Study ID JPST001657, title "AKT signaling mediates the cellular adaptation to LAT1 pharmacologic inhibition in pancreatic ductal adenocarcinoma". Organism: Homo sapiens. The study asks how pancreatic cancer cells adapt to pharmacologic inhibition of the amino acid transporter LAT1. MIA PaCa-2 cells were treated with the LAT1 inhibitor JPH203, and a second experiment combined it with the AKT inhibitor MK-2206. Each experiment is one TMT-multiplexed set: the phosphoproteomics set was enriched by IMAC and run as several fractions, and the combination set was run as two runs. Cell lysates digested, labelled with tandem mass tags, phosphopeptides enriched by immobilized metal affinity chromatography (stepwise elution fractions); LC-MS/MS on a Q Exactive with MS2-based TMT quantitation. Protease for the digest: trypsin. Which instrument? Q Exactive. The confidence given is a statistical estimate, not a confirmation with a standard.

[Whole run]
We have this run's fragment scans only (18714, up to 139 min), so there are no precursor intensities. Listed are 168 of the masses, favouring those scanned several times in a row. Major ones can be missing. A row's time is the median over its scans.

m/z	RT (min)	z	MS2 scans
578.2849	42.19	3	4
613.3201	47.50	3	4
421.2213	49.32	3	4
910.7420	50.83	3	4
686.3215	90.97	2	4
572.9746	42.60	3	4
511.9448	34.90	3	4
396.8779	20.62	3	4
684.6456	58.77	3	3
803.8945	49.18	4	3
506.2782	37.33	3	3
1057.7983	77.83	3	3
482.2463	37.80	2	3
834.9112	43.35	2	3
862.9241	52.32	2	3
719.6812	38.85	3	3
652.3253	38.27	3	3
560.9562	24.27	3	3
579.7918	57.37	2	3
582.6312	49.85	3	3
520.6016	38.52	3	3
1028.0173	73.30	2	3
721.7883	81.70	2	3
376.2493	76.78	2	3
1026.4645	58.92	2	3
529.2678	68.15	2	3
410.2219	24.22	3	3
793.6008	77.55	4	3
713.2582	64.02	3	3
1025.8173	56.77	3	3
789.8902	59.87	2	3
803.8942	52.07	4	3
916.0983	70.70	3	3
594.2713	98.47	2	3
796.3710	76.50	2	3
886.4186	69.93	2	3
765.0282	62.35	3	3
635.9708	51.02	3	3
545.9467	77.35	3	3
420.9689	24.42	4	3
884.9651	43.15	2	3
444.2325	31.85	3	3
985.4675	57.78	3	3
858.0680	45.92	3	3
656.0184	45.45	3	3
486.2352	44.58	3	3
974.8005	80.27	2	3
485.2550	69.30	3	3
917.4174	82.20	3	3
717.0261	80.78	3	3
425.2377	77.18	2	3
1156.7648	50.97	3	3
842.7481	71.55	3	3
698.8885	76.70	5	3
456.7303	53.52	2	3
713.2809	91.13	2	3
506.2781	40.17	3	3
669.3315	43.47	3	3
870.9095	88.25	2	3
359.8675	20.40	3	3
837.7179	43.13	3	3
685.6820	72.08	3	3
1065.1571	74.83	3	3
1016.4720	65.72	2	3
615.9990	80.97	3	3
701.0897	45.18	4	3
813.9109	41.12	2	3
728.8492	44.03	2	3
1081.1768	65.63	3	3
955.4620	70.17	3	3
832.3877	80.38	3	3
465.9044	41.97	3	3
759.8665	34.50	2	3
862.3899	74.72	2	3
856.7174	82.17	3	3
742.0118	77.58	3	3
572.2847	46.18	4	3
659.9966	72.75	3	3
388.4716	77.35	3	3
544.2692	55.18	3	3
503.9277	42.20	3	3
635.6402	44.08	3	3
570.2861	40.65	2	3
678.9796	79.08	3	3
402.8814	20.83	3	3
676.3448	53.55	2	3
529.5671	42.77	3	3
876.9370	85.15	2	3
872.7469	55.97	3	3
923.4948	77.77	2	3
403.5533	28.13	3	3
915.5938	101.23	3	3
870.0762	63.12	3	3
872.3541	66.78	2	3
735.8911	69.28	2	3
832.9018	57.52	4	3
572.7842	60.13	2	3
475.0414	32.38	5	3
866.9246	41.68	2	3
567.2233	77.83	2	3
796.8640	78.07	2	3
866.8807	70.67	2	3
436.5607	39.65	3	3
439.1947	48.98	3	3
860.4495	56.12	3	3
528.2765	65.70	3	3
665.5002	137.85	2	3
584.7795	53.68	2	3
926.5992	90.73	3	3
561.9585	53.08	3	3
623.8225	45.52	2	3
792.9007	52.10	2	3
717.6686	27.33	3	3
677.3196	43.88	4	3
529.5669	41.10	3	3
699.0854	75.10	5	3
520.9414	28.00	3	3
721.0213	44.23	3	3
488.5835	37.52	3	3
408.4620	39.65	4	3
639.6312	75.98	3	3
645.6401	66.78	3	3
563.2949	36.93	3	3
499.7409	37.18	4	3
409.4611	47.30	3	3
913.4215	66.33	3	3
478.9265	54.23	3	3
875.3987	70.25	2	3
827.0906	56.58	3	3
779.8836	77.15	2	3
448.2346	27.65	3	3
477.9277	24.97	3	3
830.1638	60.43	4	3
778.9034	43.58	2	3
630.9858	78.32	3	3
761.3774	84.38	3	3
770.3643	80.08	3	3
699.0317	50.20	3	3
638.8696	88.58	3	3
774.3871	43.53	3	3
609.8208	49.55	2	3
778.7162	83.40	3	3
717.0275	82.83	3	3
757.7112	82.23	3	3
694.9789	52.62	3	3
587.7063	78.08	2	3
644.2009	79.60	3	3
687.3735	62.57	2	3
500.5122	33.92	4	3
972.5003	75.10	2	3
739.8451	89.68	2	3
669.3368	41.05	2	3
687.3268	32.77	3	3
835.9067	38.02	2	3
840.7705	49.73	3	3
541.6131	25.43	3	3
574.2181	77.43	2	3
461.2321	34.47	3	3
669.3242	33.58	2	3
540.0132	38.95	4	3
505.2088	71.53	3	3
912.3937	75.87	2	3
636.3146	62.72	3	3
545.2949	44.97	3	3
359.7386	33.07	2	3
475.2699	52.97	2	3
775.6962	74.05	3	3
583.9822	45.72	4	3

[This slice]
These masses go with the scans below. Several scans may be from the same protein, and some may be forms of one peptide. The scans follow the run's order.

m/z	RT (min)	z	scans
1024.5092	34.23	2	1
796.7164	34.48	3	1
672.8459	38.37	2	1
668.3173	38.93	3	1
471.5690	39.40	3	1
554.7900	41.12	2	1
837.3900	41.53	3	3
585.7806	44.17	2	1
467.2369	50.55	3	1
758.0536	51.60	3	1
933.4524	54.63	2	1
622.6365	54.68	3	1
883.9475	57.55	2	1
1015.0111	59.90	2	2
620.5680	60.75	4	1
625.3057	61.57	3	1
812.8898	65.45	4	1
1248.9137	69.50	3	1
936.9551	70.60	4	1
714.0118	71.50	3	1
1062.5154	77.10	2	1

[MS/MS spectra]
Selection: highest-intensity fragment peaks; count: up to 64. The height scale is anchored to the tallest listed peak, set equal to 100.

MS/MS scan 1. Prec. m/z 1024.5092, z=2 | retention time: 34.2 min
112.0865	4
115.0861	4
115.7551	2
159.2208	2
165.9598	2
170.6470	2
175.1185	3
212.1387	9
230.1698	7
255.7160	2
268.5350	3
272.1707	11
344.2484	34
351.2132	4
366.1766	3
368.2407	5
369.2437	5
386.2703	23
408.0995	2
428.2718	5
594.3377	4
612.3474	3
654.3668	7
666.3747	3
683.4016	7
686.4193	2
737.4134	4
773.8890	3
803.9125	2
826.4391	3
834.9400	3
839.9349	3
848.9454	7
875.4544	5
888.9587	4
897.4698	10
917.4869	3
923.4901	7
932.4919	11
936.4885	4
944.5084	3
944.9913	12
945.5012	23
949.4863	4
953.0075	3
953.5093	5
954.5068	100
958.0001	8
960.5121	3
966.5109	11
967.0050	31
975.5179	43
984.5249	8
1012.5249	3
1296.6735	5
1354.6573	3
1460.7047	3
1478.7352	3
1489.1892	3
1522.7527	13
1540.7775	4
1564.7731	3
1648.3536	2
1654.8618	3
Putative IDs:
1. [+229.1629]-RPAEATSSPTS[+79.9663]PERPR (likely, 70%)
2. [+229.1629]-RPAEATSSPT[+79.9663]SPERPR (long shot, 10%)
The site of the modification is ambiguous.
Matched peaks (top candidate):
175.1185 y1
272.1707 y2
428.2718 y3
654.3668 y5
386.2703 b1
683.4016 b4
1564.7731 y15-H3PO4
666.3747 b4-NH3
737.4134 b5-NH3
1012.5249 b8-NH3
1296.6735 b11-H3PO4
1522.7527 b13-H3PO4
839.9349 b14-H3PO4^2
975.5179 parent-H3PO4^2
112.0865 immonium R-NH3
230.1698 cleaved tag

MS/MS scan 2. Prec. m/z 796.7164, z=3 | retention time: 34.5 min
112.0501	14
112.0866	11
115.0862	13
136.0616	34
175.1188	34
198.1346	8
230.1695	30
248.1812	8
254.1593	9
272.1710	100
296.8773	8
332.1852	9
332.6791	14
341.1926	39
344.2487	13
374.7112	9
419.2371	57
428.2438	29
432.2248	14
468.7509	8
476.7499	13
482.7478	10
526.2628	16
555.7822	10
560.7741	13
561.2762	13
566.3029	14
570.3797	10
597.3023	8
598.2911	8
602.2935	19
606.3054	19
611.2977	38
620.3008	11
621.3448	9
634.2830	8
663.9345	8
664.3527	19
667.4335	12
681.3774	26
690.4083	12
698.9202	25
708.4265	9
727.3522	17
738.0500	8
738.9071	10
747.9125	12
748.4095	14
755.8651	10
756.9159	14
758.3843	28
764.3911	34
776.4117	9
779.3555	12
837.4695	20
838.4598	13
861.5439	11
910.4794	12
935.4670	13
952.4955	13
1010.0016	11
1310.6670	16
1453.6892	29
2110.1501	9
Putative IDs:
1. [+229.1629]-RSSSESTSSTVN[+0.9840]GVPS[+79.9663]RSPR (very likely, 90%)
Matched peaks:
175.1188 y1
272.1710 y2
779.3555 y6
776.4117 b5
432.2248 b6^2
482.7478 b7^2
526.2628 b8^2
620.3008 b10^2
1453.6892 b12
727.3522 b12^2
755.8651 b13^2
254.1593 y2-H2O
341.1926 y3-H2O
681.3774 y6-H3PO4
837.4695 y8-H3PO4
419.2371 y8-H3PO4^2
952.4955 y9-H3PO4
476.7499 y9-H3PO4^2
560.7741 b9-H2O^2
611.2977 b10-H2O^2
1010.0016 b18-H3PO4^2
748.4095 a5
112.0866 immonium R-NH3
230.1695 cleaved tag
561.2762 b9-H2O^2 isotope

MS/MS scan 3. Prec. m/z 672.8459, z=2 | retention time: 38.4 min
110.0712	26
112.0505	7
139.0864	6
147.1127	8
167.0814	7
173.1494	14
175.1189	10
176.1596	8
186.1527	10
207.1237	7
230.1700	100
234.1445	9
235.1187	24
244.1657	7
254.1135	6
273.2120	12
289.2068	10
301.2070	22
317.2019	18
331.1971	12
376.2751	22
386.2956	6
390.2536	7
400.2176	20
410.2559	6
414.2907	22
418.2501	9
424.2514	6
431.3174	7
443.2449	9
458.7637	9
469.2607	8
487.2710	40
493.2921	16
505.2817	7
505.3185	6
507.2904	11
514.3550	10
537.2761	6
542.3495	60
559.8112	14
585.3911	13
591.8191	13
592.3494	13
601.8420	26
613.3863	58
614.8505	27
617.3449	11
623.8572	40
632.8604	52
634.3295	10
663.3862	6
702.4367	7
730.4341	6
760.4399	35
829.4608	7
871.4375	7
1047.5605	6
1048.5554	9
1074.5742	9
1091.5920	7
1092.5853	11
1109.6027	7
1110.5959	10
Putative IDs:
1. [+229.1629]-STS[+79.9663]PASEK[+229.1629] (near certain, 99%)
Matched peaks:
376.2751 y1
505.3185 y2
592.3494 y3
663.3862 y4
760.4399 y5
317.2019 b1
418.2501 b2
829.4608 y6-H3PO4
487.2710 b3-H3PO4
871.4375 b7-H3PO4
289.2068 a1
390.2536 a2
623.8572 parent-H3PO4^2
230.1700 cleaved tag

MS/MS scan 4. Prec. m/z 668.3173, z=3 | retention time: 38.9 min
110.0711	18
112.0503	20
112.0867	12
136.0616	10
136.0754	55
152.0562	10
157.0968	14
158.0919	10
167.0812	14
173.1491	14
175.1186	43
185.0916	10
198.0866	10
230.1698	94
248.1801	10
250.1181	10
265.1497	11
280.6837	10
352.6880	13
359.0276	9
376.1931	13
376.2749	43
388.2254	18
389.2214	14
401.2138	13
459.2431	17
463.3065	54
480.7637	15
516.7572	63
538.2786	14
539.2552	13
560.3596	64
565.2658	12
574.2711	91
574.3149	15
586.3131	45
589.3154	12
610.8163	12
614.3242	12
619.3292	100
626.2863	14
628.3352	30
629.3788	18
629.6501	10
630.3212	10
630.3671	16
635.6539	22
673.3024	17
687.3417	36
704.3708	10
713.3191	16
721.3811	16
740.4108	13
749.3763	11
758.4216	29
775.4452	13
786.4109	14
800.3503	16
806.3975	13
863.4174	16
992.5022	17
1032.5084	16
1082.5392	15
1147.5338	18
Putative IDs:
1. [+229.1629]-RTC[+57.0215]GVNDDES[+79.9663]PSK[+229.1629] (near certain, 99%)
Matched peaks:
376.2749 y1
463.3065 y2
560.3596 y3
280.6837 y3^2
704.3708 b4
352.6880 b4^2
459.2431 b6^2
1032.5084 b7
516.7572 b7^2
1147.5338 b8
574.2711 b8^2
629.3788 y4-H3PO4
758.4216 y5-H3PO4
630.3212 b3-NH3
687.3417 b4-NH3
786.4109 b5-NH3
565.2658 b8-H2O^2
673.3024 b10-H3PO4^2
635.6539 parent-H3PO4^3
112.0867 immonium R-NH3
230.1698 cleaved tag

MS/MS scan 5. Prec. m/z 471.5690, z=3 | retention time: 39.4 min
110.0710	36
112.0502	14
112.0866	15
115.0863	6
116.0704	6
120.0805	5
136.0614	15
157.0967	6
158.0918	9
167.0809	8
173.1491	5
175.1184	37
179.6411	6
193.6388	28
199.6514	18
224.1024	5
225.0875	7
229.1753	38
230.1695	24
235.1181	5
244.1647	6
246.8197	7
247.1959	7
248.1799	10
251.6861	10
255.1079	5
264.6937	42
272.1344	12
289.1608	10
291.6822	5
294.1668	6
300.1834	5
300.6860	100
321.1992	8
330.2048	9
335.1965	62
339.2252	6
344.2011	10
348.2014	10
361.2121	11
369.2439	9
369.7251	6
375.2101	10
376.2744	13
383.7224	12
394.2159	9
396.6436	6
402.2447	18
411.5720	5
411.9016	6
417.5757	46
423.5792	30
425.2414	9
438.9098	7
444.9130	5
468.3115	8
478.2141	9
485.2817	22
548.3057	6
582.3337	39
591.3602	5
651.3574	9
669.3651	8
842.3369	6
Putative IDs:
1. [+229.1629]-RVDS[+79.9663]PM[+15.9949]LNR (near certain, 99%)
Matched peaks:
175.1184 y1
289.1608 y2
402.2447 y3
193.6388 b1^2
300.6860 b3^2
158.0918 y1-NH3
272.1344 y2-NH3
485.2817 y4-CH4SO
582.3337 y5-CH4SO
468.3115 b2-NH3
291.6822 b3-H2O^2
335.1965 b4-H3PO4^2
383.7224 b5-H3PO4^2
438.9098 parent-H3PO4^3
112.0866 immonium R-NH3
230.1695 cleaved tag

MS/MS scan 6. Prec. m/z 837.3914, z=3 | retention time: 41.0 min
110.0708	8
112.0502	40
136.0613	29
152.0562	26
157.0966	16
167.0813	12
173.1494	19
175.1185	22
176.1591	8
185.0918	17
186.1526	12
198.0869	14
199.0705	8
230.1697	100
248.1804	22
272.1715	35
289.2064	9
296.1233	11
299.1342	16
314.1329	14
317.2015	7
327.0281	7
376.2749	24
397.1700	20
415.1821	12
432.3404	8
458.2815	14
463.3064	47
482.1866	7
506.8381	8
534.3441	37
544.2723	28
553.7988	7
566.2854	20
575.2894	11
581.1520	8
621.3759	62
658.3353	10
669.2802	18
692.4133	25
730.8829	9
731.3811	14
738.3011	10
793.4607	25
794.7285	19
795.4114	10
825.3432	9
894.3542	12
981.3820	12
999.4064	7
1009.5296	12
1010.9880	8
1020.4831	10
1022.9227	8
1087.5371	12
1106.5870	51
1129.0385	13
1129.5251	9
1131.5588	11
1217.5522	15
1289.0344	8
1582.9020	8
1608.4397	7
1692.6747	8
Putative IDs:
1. [+229.1629]-SS[+79.9663]QGSSSSTQSAPSETASASK[+229.1629] (very likely, 95%)
Matched peaks:
376.2749 y1
463.3064 y2
534.3441 y3
621.3759 y4
692.4133 y5
793.4607 y6
1009.5296 y8
1106.5870 y9
553.7988 y9^2
317.2015 b1
669.2802 b4
658.3353 b5-H3PO4
738.3011 b5-H2O
1020.4831 b9-H3PO4
289.2064 a1
296.1233 internal-PSE-H2O
314.1329 internal-PSE
415.1821 internal-PSET
230.1697 cleaved tag

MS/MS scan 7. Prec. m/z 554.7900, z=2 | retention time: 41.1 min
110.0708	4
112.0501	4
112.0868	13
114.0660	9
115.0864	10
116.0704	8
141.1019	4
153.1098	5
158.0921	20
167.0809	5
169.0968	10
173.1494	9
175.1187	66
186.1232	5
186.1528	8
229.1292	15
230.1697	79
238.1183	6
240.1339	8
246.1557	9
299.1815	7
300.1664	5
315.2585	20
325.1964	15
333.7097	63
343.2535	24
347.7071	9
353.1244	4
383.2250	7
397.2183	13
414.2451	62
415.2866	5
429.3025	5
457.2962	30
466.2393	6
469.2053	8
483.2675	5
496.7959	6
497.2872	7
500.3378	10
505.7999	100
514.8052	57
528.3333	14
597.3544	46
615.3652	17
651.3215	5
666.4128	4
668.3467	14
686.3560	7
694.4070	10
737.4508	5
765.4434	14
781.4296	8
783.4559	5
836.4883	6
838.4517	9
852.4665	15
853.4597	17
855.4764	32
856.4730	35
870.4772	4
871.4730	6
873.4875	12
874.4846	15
Putative IDs:
1. [+229.1629]-LNAS[+79.9663]PAAR (near certain, 99%)
Matched peaks:
175.1187 y1
246.1557 y2
414.2451 y4
343.2535 b1
457.2962 b2
528.3333 b3
158.0921 y1-NH3
229.1292 y2-NH3
299.1815 y3-H2O
300.1664 y3-NH3
397.2183 y4-NH3
483.2675 y5-H3PO4
668.3467 y7-H3PO4
597.3544 b4-H3PO4
694.4070 b5-H3PO4
765.4434 b6-H3PO4
836.4883 b7-H3PO4
315.2585 a1
429.3025 a2
500.3378 a3
505.7999 parent-H3PO4^2
141.1019 internal-PA-CO
169.0968 internal-PA
240.1339 internal-PAA
112.0868 immonium R-NH3
230.1697 cleaved tag

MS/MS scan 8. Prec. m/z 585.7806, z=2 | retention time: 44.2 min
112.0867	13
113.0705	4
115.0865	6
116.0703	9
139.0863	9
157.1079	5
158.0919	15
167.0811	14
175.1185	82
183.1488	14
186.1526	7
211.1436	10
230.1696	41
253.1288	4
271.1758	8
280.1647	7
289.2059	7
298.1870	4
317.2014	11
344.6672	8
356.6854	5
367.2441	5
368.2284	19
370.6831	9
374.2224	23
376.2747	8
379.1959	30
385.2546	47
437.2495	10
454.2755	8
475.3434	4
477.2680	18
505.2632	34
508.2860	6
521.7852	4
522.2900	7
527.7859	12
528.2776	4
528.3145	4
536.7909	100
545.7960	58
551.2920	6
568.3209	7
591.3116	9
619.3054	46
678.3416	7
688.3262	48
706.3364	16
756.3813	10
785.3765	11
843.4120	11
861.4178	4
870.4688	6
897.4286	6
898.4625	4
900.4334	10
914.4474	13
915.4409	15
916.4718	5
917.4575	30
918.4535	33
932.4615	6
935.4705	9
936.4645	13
Putative IDs:
1. [+229.1629]-SGMNS[+79.9663]PLR (near certain, 99%)
Matched peaks:
175.1185 y1
385.2546 y3
317.2014 b1
374.2224 b2
505.2632 b3
619.3054 b4
157.1079 y1-H2O
158.0919 y1-NH3
271.1758 y2-NH3
367.2441 y3-H2O
368.2284 y3-NH3
454.2755 y4-H3PO4
568.3209 y5-H3PO4
756.3813 y7-H3PO4
688.3262 b5-H3PO4
785.3765 b6-H3PO4
898.4625 b7-H3PO4
289.2059 a1
477.2680 a3
591.3116 a4
536.7909 parent-H3PO4^2
183.1488 internal-PL-CO
211.1436 internal-PL
112.0867 immonium R-NH3
230.1696 cleaved tag

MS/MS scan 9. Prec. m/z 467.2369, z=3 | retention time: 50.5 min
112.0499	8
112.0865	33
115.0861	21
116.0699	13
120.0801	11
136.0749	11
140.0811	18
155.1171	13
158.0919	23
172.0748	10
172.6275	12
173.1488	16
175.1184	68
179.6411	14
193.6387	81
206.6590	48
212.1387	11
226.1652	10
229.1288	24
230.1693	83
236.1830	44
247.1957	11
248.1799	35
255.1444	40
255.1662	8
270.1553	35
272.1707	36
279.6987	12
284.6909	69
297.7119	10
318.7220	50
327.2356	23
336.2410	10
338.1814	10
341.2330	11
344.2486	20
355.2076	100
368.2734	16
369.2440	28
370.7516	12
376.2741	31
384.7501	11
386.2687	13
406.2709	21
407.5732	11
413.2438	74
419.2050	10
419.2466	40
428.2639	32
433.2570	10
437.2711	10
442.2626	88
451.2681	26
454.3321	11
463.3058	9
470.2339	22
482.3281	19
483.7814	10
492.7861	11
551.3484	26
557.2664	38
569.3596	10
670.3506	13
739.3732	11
Putative IDs:
1. [+229.1629]-RIS[+79.9663]LSDM[+15.9949]PR (very likely, 90%)
2. [+229.1629]-RISLS[+79.9663]DM[+15.9949]PR (long shot, 5%)
The site of the modification is ambiguous.
Matched peaks (top candidate):
175.1184 y1
272.1707 y2
419.2050 y3
386.2687 b1
193.6387 b1^2
158.0919 y1-NH3
255.1444 y2-NH3
355.2076 y3-CH4SO
470.2339 y4-CH4SO
557.2664 y5-CH4SO
670.3506 y6-CH4SO
482.3281 b2-NH3
284.6909 b3-H3PO4^2
341.2330 b4-H3PO4^2
384.7501 b5-H3PO4^2
442.2626 b6-H3PO4^2
112.0865 immonium R-NH3
230.1693 cleaved tag

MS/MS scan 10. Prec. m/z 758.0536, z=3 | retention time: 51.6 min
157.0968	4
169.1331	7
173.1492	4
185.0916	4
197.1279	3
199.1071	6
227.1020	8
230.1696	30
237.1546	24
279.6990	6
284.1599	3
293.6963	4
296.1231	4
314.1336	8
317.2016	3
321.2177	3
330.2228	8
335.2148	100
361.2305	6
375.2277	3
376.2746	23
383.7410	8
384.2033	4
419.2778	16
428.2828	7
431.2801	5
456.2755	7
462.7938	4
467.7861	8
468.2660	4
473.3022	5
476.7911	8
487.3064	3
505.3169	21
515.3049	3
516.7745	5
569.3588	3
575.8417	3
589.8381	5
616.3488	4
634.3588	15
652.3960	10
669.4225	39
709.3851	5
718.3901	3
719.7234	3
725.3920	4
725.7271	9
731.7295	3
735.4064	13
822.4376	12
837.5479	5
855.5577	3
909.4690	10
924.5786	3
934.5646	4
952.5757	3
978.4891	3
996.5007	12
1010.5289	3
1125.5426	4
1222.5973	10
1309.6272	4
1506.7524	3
Putative IDs:
1. [+229.1629]-SRLT[+79.9663]PVSPESSSTEEK[+229.1629] (near certain, 99%)
Matched peaks:
376.2746 y1
505.3169 y2
634.3588 y3
735.4064 y4
822.4376 y5
909.4690 y6
996.5007 y7
1125.5426 y8
1222.5973 y9
1309.6272 y10
317.2016 b1
473.3022 b2
237.1546 b2^2
293.6963 b3^2
384.2033 b4^2
487.3064 y2-H2O
616.3488 y3-H2O
456.2755 b2-NH3
569.3588 b3-NH3
669.4225 b4-H3PO4
335.2148 b4-H3PO4^2
383.7410 b5-H3PO4^2
952.5757 b7-H3PO4
476.7911 b7-H3PO4^2
516.7745 b7-H2O^2
589.8381 b9-H3PO4^2
725.3920 parent-H3PO4^3
157.0968 internal-SP-CO
169.1331 internal-PV-CO
185.0916 internal-SP
197.1279 internal-PV
199.1071 internal-PE-CO
227.1020 internal-PE
284.1599 internal-PVS
296.1231 internal-SPE-H2O
314.1336 internal-SPE
230.1696 cleaved tag
725.7271 parent-H3PO4^3 isotope

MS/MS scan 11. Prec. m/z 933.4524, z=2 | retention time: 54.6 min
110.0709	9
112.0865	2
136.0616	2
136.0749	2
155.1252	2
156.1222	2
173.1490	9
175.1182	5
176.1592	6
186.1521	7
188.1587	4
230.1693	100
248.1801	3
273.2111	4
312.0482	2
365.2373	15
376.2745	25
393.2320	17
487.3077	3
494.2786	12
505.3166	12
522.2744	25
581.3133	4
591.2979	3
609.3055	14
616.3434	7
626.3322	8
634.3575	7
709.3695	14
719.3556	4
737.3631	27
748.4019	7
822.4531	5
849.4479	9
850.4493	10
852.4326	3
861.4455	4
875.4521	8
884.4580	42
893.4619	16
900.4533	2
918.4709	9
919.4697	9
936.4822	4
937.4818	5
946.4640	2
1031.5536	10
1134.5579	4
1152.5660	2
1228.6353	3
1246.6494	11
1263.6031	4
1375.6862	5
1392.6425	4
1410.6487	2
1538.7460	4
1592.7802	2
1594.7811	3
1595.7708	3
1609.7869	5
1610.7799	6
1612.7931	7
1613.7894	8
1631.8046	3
Putative IDs:
1. [+229.1629]-YESQLS[+79.9663]TNEEK[+229.1629] (very likely, 90%)
2. [+229.1629]-YESQLST[+79.9663]NEEK[+229.1629] (long shot, 10%)
The site of the modification is ambiguous.
Matched peaks (top candidate):
376.2745 y1
505.3166 y2
634.3575 y3
748.4019 y4
849.4479 y5
393.2320 b1
522.2744 b2
609.3055 b3
737.3631 b4
850.4493 b5
487.3077 y2-H2O
616.3434 y3-H2O
918.4709 y6-H3PO4
1031.5536 y7-H3PO4
1246.6494 y9-H3PO4
1375.6862 y10-H3PO4
591.2979 b3-H2O
719.3556 b4-H2O
919.4697 b6-H3PO4
1134.5579 b8-H3PO4
1263.6031 b9-H3PO4
1392.6425 b10-H3PO4
365.2373 a1
494.2786 a2
581.3133 a3
709.3695 a4
822.4531 a5
884.4580 parent-H3PO4^2
136.0749 immonium Y
230.1693 cleaved tag

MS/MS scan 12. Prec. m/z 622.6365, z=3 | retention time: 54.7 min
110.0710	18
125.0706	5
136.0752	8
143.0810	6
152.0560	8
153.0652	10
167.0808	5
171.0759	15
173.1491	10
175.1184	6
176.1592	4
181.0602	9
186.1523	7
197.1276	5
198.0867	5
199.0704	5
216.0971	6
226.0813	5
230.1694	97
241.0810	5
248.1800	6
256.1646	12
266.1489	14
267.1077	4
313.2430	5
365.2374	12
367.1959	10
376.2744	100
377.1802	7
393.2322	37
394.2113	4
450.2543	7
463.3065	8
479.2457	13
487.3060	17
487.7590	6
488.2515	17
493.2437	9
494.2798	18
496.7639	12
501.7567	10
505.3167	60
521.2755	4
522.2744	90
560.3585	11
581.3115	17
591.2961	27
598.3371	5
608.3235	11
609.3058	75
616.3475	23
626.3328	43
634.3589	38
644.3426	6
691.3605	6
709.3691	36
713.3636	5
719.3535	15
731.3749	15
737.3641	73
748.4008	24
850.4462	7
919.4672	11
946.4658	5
Same neutral mass as scan 11, at another charge and at about the same time. Recurring here: scan 11's b2, b3, b4, b5, y1, y2, y3 and y4.
Putative IDs:
1. [+229.1629]-YESQLS[+79.9663]TNEEK[+229.1629] (very likely, 90%)
2. [+229.1629]-YESQLST[+79.9663]NEEK[+229.1629] (long shot, 10%)
The site of the modification is ambiguous.
Matched peaks (top candidate):
376.2744 y1
505.3167 y2
634.3589 y3
748.4008 y4
393.2322 b1
522.2744 b2
609.3058 b3
737.3641 b4
850.4462 b5
487.3060 y2-H2O
616.3475 y3-H2O
731.3749 y4-NH3
591.2961 b3-H2O
719.3535 b4-H2O
919.4672 b6-H3PO4
365.2374 a1
494.2798 a2
581.3115 a3
709.3691 a4
198.0867 internal-SQ-H2O
216.0971 internal-SQ
136.0752 immonium Y
230.1694 cleaved tag

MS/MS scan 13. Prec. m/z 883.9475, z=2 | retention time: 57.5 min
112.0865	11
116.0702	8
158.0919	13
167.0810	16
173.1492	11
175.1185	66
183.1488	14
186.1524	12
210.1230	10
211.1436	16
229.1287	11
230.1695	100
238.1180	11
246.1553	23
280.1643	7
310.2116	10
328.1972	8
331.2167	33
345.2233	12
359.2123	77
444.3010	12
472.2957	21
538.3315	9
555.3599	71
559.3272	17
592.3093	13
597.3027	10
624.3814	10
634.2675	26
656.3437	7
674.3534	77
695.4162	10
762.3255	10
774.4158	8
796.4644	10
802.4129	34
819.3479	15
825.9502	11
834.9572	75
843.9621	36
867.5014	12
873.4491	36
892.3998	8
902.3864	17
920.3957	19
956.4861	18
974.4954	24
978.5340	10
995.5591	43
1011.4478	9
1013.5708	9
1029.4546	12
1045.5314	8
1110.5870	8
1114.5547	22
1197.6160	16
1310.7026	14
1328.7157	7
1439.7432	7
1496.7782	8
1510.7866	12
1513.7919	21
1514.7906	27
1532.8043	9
Putative IDs:
1. [+229.1629]-ELSDQATAS[+79.9663]PIVAR (near certain, 99%)
Matched peaks:
175.1185 y1
246.1553 y2
345.2233 y3
555.3599 y5
359.2123 b1
472.2957 b2
559.3272 b3
674.3534 b4
802.4129 b5
873.4491 b6
974.4954 b7
1045.5314 b8
158.0919 y1-NH3
229.1287 y2-NH3
328.1972 y3-NH3
538.3315 y5-NH3
624.3814 y6-H3PO4
695.4162 y7-H3PO4
796.4644 y8-H3PO4
867.5014 y9-H3PO4
995.5591 y10-H3PO4
1110.5870 y11-H3PO4
1197.6160 y12-H3PO4
1310.7026 y13-H3PO4
656.3437 b4-H2O
956.4861 b7-H2O
1114.5547 b9-H3PO4
331.2167 a1
444.3010 a2
774.4158 a5
834.9572 parent-H3PO4^2
183.1488 internal-PI-CO
211.1436 internal-PI
310.2116 internal-PIV
112.0865 immonium R-NH3
230.1695 cleaved tag

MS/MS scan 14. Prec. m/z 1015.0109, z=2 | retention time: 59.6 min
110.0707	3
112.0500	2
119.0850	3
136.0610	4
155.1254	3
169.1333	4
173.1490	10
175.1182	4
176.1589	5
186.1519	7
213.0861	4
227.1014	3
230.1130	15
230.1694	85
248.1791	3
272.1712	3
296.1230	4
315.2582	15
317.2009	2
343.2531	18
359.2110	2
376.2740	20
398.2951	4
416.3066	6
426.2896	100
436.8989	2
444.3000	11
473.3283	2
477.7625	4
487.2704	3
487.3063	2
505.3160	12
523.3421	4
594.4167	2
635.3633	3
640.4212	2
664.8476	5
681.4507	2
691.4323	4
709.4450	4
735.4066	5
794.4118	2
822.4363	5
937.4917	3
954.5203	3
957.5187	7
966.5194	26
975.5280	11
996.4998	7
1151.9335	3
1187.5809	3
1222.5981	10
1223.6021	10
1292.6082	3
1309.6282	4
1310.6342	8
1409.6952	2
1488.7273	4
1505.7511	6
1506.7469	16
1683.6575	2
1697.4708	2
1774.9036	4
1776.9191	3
Relative to scan 10, the neutral mass is about 243.13 Da lighter. Recurring here: scan 10's y1, y2, y4, y5, y7, y9 and y10.
Putative IDs:
1. [+229.1629]-LT[+79.9663]PVSPESSSTEEK[+229.1629] (very likely, 90%)
2. [+229.1629]-LTPVS[+79.9663]PESSSTEEK[+229.1629] (long shot, 10%)
The site of the modification is ambiguous.
Matched peaks (top candidate):
376.2740 y1
505.3160 y2
735.4066 y4
822.4363 y5
996.4998 y7
1222.5981 y9
1309.6282 y10
1505.7511 y12
343.2531 b1
487.3063 y2-H2O
1292.6082 y10-NH3
1488.7273 y12-NH3
426.2896 b2-H3PO4
523.3421 b3-H3PO4
709.4450 b5-H3PO4
315.2582 a1
227.1014 internal-PE
230.1694 cleaved tag
1223.6021 y9 isotope

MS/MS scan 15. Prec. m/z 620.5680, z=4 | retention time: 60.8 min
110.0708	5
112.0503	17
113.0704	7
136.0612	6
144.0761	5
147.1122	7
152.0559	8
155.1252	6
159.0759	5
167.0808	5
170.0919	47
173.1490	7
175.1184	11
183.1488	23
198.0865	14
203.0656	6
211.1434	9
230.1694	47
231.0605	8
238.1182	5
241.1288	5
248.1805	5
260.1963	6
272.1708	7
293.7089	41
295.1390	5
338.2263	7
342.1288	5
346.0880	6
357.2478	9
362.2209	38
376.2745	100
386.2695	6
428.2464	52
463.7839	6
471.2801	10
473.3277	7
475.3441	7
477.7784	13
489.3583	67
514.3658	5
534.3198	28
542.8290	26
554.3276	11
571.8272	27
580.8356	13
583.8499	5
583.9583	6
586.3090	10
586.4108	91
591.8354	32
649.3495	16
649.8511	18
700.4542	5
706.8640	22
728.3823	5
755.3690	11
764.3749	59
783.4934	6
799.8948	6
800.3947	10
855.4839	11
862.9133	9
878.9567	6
Putative IDs: no confident match

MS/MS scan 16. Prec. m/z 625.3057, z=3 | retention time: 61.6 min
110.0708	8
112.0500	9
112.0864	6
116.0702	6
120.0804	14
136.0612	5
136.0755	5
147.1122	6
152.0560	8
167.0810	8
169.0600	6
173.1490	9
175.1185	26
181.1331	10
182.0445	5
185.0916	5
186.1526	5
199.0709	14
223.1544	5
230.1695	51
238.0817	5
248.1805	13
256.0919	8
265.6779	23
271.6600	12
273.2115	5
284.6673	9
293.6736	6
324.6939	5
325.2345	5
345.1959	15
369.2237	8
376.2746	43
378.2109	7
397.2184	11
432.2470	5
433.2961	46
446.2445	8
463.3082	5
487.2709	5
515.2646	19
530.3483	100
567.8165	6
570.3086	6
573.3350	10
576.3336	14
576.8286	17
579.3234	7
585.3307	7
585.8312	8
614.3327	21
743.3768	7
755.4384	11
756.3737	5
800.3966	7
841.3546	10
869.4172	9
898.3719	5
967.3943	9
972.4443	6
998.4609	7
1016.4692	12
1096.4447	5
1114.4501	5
Putative IDs:
1. [+229.1629]-DTS[+79.9663]VEGSEMVPGK[+229.1629] (near certain, 98%)
Matched peaks:
376.2746 y1
433.2961 y2
530.3483 y3
265.6779 y3^2
345.1959 b1
446.2445 b2
841.3546 b5
898.3719 b6
1114.4501 b8
515.2646 b3-H3PO4
614.3327 b4-H3PO4
743.3768 b5-H3PO4
800.3966 b6-H3PO4
967.3943 b7-H2O
1016.4692 b8-H3PO4
1096.4447 b8-H2O
230.1695 cleaved tag

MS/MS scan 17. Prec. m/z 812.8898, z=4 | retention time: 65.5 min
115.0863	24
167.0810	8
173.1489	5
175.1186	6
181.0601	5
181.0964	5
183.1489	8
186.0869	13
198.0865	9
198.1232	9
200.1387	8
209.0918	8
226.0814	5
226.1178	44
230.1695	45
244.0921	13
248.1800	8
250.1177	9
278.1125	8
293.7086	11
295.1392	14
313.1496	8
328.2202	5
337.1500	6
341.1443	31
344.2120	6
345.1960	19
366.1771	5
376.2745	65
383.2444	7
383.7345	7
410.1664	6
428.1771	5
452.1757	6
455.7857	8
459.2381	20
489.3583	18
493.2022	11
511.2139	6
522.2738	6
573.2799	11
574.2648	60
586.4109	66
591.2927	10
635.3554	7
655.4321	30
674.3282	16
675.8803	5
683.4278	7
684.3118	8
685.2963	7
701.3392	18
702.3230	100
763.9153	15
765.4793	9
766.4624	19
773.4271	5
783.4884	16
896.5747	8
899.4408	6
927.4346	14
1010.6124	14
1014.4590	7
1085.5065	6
Putative IDs:
1. [+229.1629]-N[+0.9840]NDQPQS[+79.9663]ANANEPQDSTVNLQSPLK[+229.1629] (toss-up, 45%)
2. [+229.1629]-NN[+0.9840]DQPQS[+79.9663]ANANEPQDSTVNLQSPLK[+229.1629] (long shot, 30%)
3. [+229.1629]-NNDQPQSANANEPQDSTVNLQS[+79.9663]PLK[+229.1629] selected as M+1 (long shot, 15%)
Matched peaks (top candidate):
376.2745 y1
489.3583 y2
586.4109 y3
293.7086 y3^2
345.1960 b1
459.2381 b2
574.2648 b3
702.3230 b4
927.4346 b6
655.4321 y4-H2O
328.2202 y4-H2O^2
783.4884 y5-H2O
896.5747 y6-H2O
1010.6124 y7-H2O
684.3118 b4-H2O
685.2963 b4-NH3
674.3282 a4
899.4408 a6
186.0869 internal-AN
198.1232 internal-QP-CO
226.1178 internal-QP
244.0921 internal-DQ
295.1392 internal-QSP-H2O
313.1496 internal-QSP
341.1443 internal-DQP
428.1771 internal-PQDS
230.1695 cleaved tag

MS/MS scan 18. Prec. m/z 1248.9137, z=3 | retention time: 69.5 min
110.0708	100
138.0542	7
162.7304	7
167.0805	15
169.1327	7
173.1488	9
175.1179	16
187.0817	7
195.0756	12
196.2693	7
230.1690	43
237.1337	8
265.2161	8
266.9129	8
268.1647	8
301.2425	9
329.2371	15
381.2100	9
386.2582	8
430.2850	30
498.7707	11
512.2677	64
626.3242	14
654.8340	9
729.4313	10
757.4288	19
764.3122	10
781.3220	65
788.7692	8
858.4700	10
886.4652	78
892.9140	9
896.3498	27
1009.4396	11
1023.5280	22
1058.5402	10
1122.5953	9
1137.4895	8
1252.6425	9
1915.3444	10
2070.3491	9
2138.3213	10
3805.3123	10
Putative IDs:
1. [+229.1629]-VTPTEEHVEGPLPS[+79.9663]PVTNGTSPAQLN[+0.9840]GGSAC[+57.0215]SSR selected as M+1 (very likely, 90%)
Matched peaks:
175.1179 y1
781.3220 y8
896.3498 y9
1009.4396 y10
1137.4895 y11
329.2371 b1
430.2850 b2
757.4288 b5
886.4652 b6
1023.5280 b7
512.2677 b7^2
1122.5953 b8
626.3242 b9^2
654.8340 b10^2
301.2425 a1
729.4313 a5
858.4700 a6
237.1337 internal-HV
268.1647 internal-GPL
110.0708 immonium H
230.1690 cleaved tag

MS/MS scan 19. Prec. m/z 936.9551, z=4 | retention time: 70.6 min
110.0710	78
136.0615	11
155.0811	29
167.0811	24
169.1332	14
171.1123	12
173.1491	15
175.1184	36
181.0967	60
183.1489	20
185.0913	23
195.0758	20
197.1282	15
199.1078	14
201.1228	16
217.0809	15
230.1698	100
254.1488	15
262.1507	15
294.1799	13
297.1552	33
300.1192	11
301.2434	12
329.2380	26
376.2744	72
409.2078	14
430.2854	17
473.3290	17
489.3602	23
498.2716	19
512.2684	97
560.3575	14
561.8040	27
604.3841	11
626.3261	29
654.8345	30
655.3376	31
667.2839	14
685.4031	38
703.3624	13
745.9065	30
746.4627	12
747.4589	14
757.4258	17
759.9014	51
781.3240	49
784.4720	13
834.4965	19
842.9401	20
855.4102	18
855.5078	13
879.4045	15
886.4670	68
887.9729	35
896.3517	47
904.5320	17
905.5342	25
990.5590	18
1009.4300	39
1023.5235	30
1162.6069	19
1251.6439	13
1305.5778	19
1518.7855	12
Putative IDs:
1. [+229.1629]-VTPTEEHVEGPLPS[+79.9663]PVTNGTSPAQLN[+0.9840]GGSAC[+57.0215]SSR selected as M+1 (very likely, 90%)
Matched peaks:
175.1184 y1
262.1507 y2
667.2839 y6
781.3240 y8
896.3517 y9
1009.4300 y10
1305.5778 y13
329.2380 b1
430.2854 b2
757.4258 b5
886.4670 b6
1023.5235 b7
512.2684 b7^2
561.8040 b8^2
1251.6439 b9
626.3261 b9^2
654.8345 b10^2
703.3624 b11^2
1518.7855 b12
759.9014 b12^2
842.9401 b14-H3PO4^2
301.2434 a1
155.0811 internal-GP
167.0811 internal-SP-H2O
169.1332 internal-PV-CO
171.1123 internal-TP-CO
181.0967 internal-TP-H2O
185.0913 internal-SP
197.1282 internal-PV
199.1078 internal-TP
201.1228 internal-VT
297.1552 internal-PAQ
110.0710 immonium H
230.1698 cleaved tag
655.3376 b10^2 isotope

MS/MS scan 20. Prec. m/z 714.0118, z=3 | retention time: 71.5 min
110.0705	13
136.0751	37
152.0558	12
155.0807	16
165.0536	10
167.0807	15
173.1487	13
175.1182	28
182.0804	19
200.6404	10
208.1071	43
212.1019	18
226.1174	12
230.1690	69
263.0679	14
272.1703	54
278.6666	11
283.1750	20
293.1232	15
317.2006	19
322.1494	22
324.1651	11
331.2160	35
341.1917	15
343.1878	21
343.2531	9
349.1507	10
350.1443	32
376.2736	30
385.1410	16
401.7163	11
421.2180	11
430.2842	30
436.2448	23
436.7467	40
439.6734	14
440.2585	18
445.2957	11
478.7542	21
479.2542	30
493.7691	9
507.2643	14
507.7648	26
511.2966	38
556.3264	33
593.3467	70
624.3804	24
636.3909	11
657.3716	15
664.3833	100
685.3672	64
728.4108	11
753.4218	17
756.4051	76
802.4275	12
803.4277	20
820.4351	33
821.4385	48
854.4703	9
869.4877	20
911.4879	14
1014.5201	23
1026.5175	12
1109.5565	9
Putative IDs:
1. [+229.1629]-TPQEAIM[+15.9949]DGTEIAVS[+79.9663]PR (near certain, 99%)
Matched peaks:
175.1182 y1
272.1703 y2
331.2160 b1
556.3264 b3
685.3672 b4
756.4051 b5
869.4877 b6
341.1917 y3-H3PO4
440.2585 y4-H3PO4
511.2966 y5-H3PO4
624.3804 y6-H3PO4
753.4218 y7-H3PO4
854.4703 y8-H3PO4
911.4879 y9-H3PO4
1026.5175 y10-H3PO4
657.3716 a4
728.4108 a5
230.1690 cleaved tag

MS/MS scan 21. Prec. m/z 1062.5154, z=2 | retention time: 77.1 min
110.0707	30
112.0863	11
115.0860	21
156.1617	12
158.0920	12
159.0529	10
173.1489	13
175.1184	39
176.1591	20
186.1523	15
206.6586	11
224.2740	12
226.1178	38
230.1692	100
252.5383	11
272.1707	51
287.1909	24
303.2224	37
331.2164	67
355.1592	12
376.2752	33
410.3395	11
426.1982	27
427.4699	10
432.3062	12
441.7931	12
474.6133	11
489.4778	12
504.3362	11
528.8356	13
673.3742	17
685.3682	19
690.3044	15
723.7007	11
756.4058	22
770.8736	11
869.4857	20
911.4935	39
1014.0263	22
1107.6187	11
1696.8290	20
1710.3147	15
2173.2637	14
Against scan 20, this peptide measures about 16.00 Da lighter. Shared peaks include that scan's b1, b4, b5, b6, y1 and y2.
Putative IDs:
1. [+229.1629]-TPQEAIMDGTEIAVS[+79.9663]PR (likely, 75%)
2. [+229.1629]-TPQEAIMDGT[+79.9663]EIAVSPR (long shot, 15%)
The site of the modification is ambiguous.
Matched peaks (top candidate):
175.1184 y1
272.1707 y2
331.2164 b1
685.3682 b4
756.4058 b5
869.4857 b6
158.0920 y1-NH3
911.4935 y9-H3PO4
303.2224 a1
355.1592 internal-PQE
426.1982 internal-PQEA
112.0863 immonium R-NH3
230.1692 cleaved tag

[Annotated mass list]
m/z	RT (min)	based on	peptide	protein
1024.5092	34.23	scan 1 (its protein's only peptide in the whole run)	[+229.1629]-RPAEATSSPTS[+79.9663]PERPR (uncertain)	MMTAG2, if the peptide is right (rests on one peptide)
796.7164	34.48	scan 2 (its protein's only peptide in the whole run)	[+229.1629]-RSSSESTSSTVN[+0.9840]GVPS[+79.9663]RSPR	ASH1L (rests on one peptide)
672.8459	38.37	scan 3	[+229.1629]-STS[+79.9663]PASEK[+229.1629]	ZMYND8
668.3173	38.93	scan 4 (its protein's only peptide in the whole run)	[+229.1629]-RTC[+57.0215]GVNDDES[+79.9663]PSK[+229.1629]	HELB (rests on one peptide)
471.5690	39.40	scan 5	[+229.1629]-RVDS[+79.9663]PM[+15.9949]LNR	BRSK2
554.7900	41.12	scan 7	[+229.1629]-LNAS[+79.9663]PAAR	TCF20
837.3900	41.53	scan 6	[+229.1629]-SS[+79.9663]QGSSSSTQSAPSETASASK[+229.1629]	ZMYND8
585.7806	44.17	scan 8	[+229.1629]-SGMNS[+79.9663]PLR	ZNF148
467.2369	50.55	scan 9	[+229.1629]-RIS[+79.9663]LSDM[+15.9949]PR (site uncertain)	ZMYND8
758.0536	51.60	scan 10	[+229.1629]-SRLT[+79.9663]PVSPESSSTEEK[+229.1629]	SQSTM1
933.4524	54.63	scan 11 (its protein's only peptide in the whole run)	[+229.1629]-YESQLS[+79.9663]TNEEK[+229.1629] (site uncertain)	SLC39A6 (rests on one peptide)
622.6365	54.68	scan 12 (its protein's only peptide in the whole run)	[+229.1629]-YESQLS[+79.9663]TNEEK[+229.1629] (site uncertain)	SLC39A6 (rests on one peptide)
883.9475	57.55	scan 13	[+229.1629]-ELSDQATAS[+79.9663]PIVAR	WDR44
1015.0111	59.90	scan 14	[+229.1629]-LT[+79.9663]PVSPESSSTEEK[+229.1629] (site uncertain)	SQSTM1
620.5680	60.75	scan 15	unlabelled	-
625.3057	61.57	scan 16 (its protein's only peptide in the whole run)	[+229.1629]-DTS[+79.9663]VEGSEMVPGK[+229.1629]	RCC1 (rests on one peptide)
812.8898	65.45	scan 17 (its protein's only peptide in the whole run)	[+229.1629]-N[+0.9840]NDQPQS[+79.9663]ANANEPQDSTVNLQSPLK[+229.1629] (modification uncertain)	ZEB1 (rests on one peptide)
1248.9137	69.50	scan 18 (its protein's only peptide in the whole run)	[+229.1629]-VTPTEEHVEGPLPS[+79.9663]PVTNGTSPAQLN[+0.9840]GGSAC[+57.0215]SSR selected as M+1	NHERF2 (rests on one peptide)
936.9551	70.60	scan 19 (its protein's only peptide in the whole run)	[+229.1629]-VTPTEEHVEGPLPS[+79.9663]PVTNGTSPAQLN[+0.9840]GGSAC[+57.0215]SSR selected as M+1	NHERF2 (rests on one peptide)
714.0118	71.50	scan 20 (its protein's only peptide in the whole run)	[+229.1629]-TPQEAIM[+15.9949]DGTEIAVS[+79.9663]PR	RING1 (rests on one peptide)
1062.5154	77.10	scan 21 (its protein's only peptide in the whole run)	[+229.1629]-TPQEAIMDGTEIAVS[+79.9663]PR (site uncertain)	RING1 (rests on one peptide)

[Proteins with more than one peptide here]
- Scans 3, 6 and 9: 3 peptides of MYND-type zinc finger-containing chromatin reader ZMYND8 (ZMYND8, Q9ULU4). These scans cover residues 423-431, 650-657 and 1085-1105 of its 1186 residues.
- Scans 10 and 14: 2 peptides of Sequestosome-1 (SQSTM1, Q13501). These scans cover residues 266-281 of its 440 residues.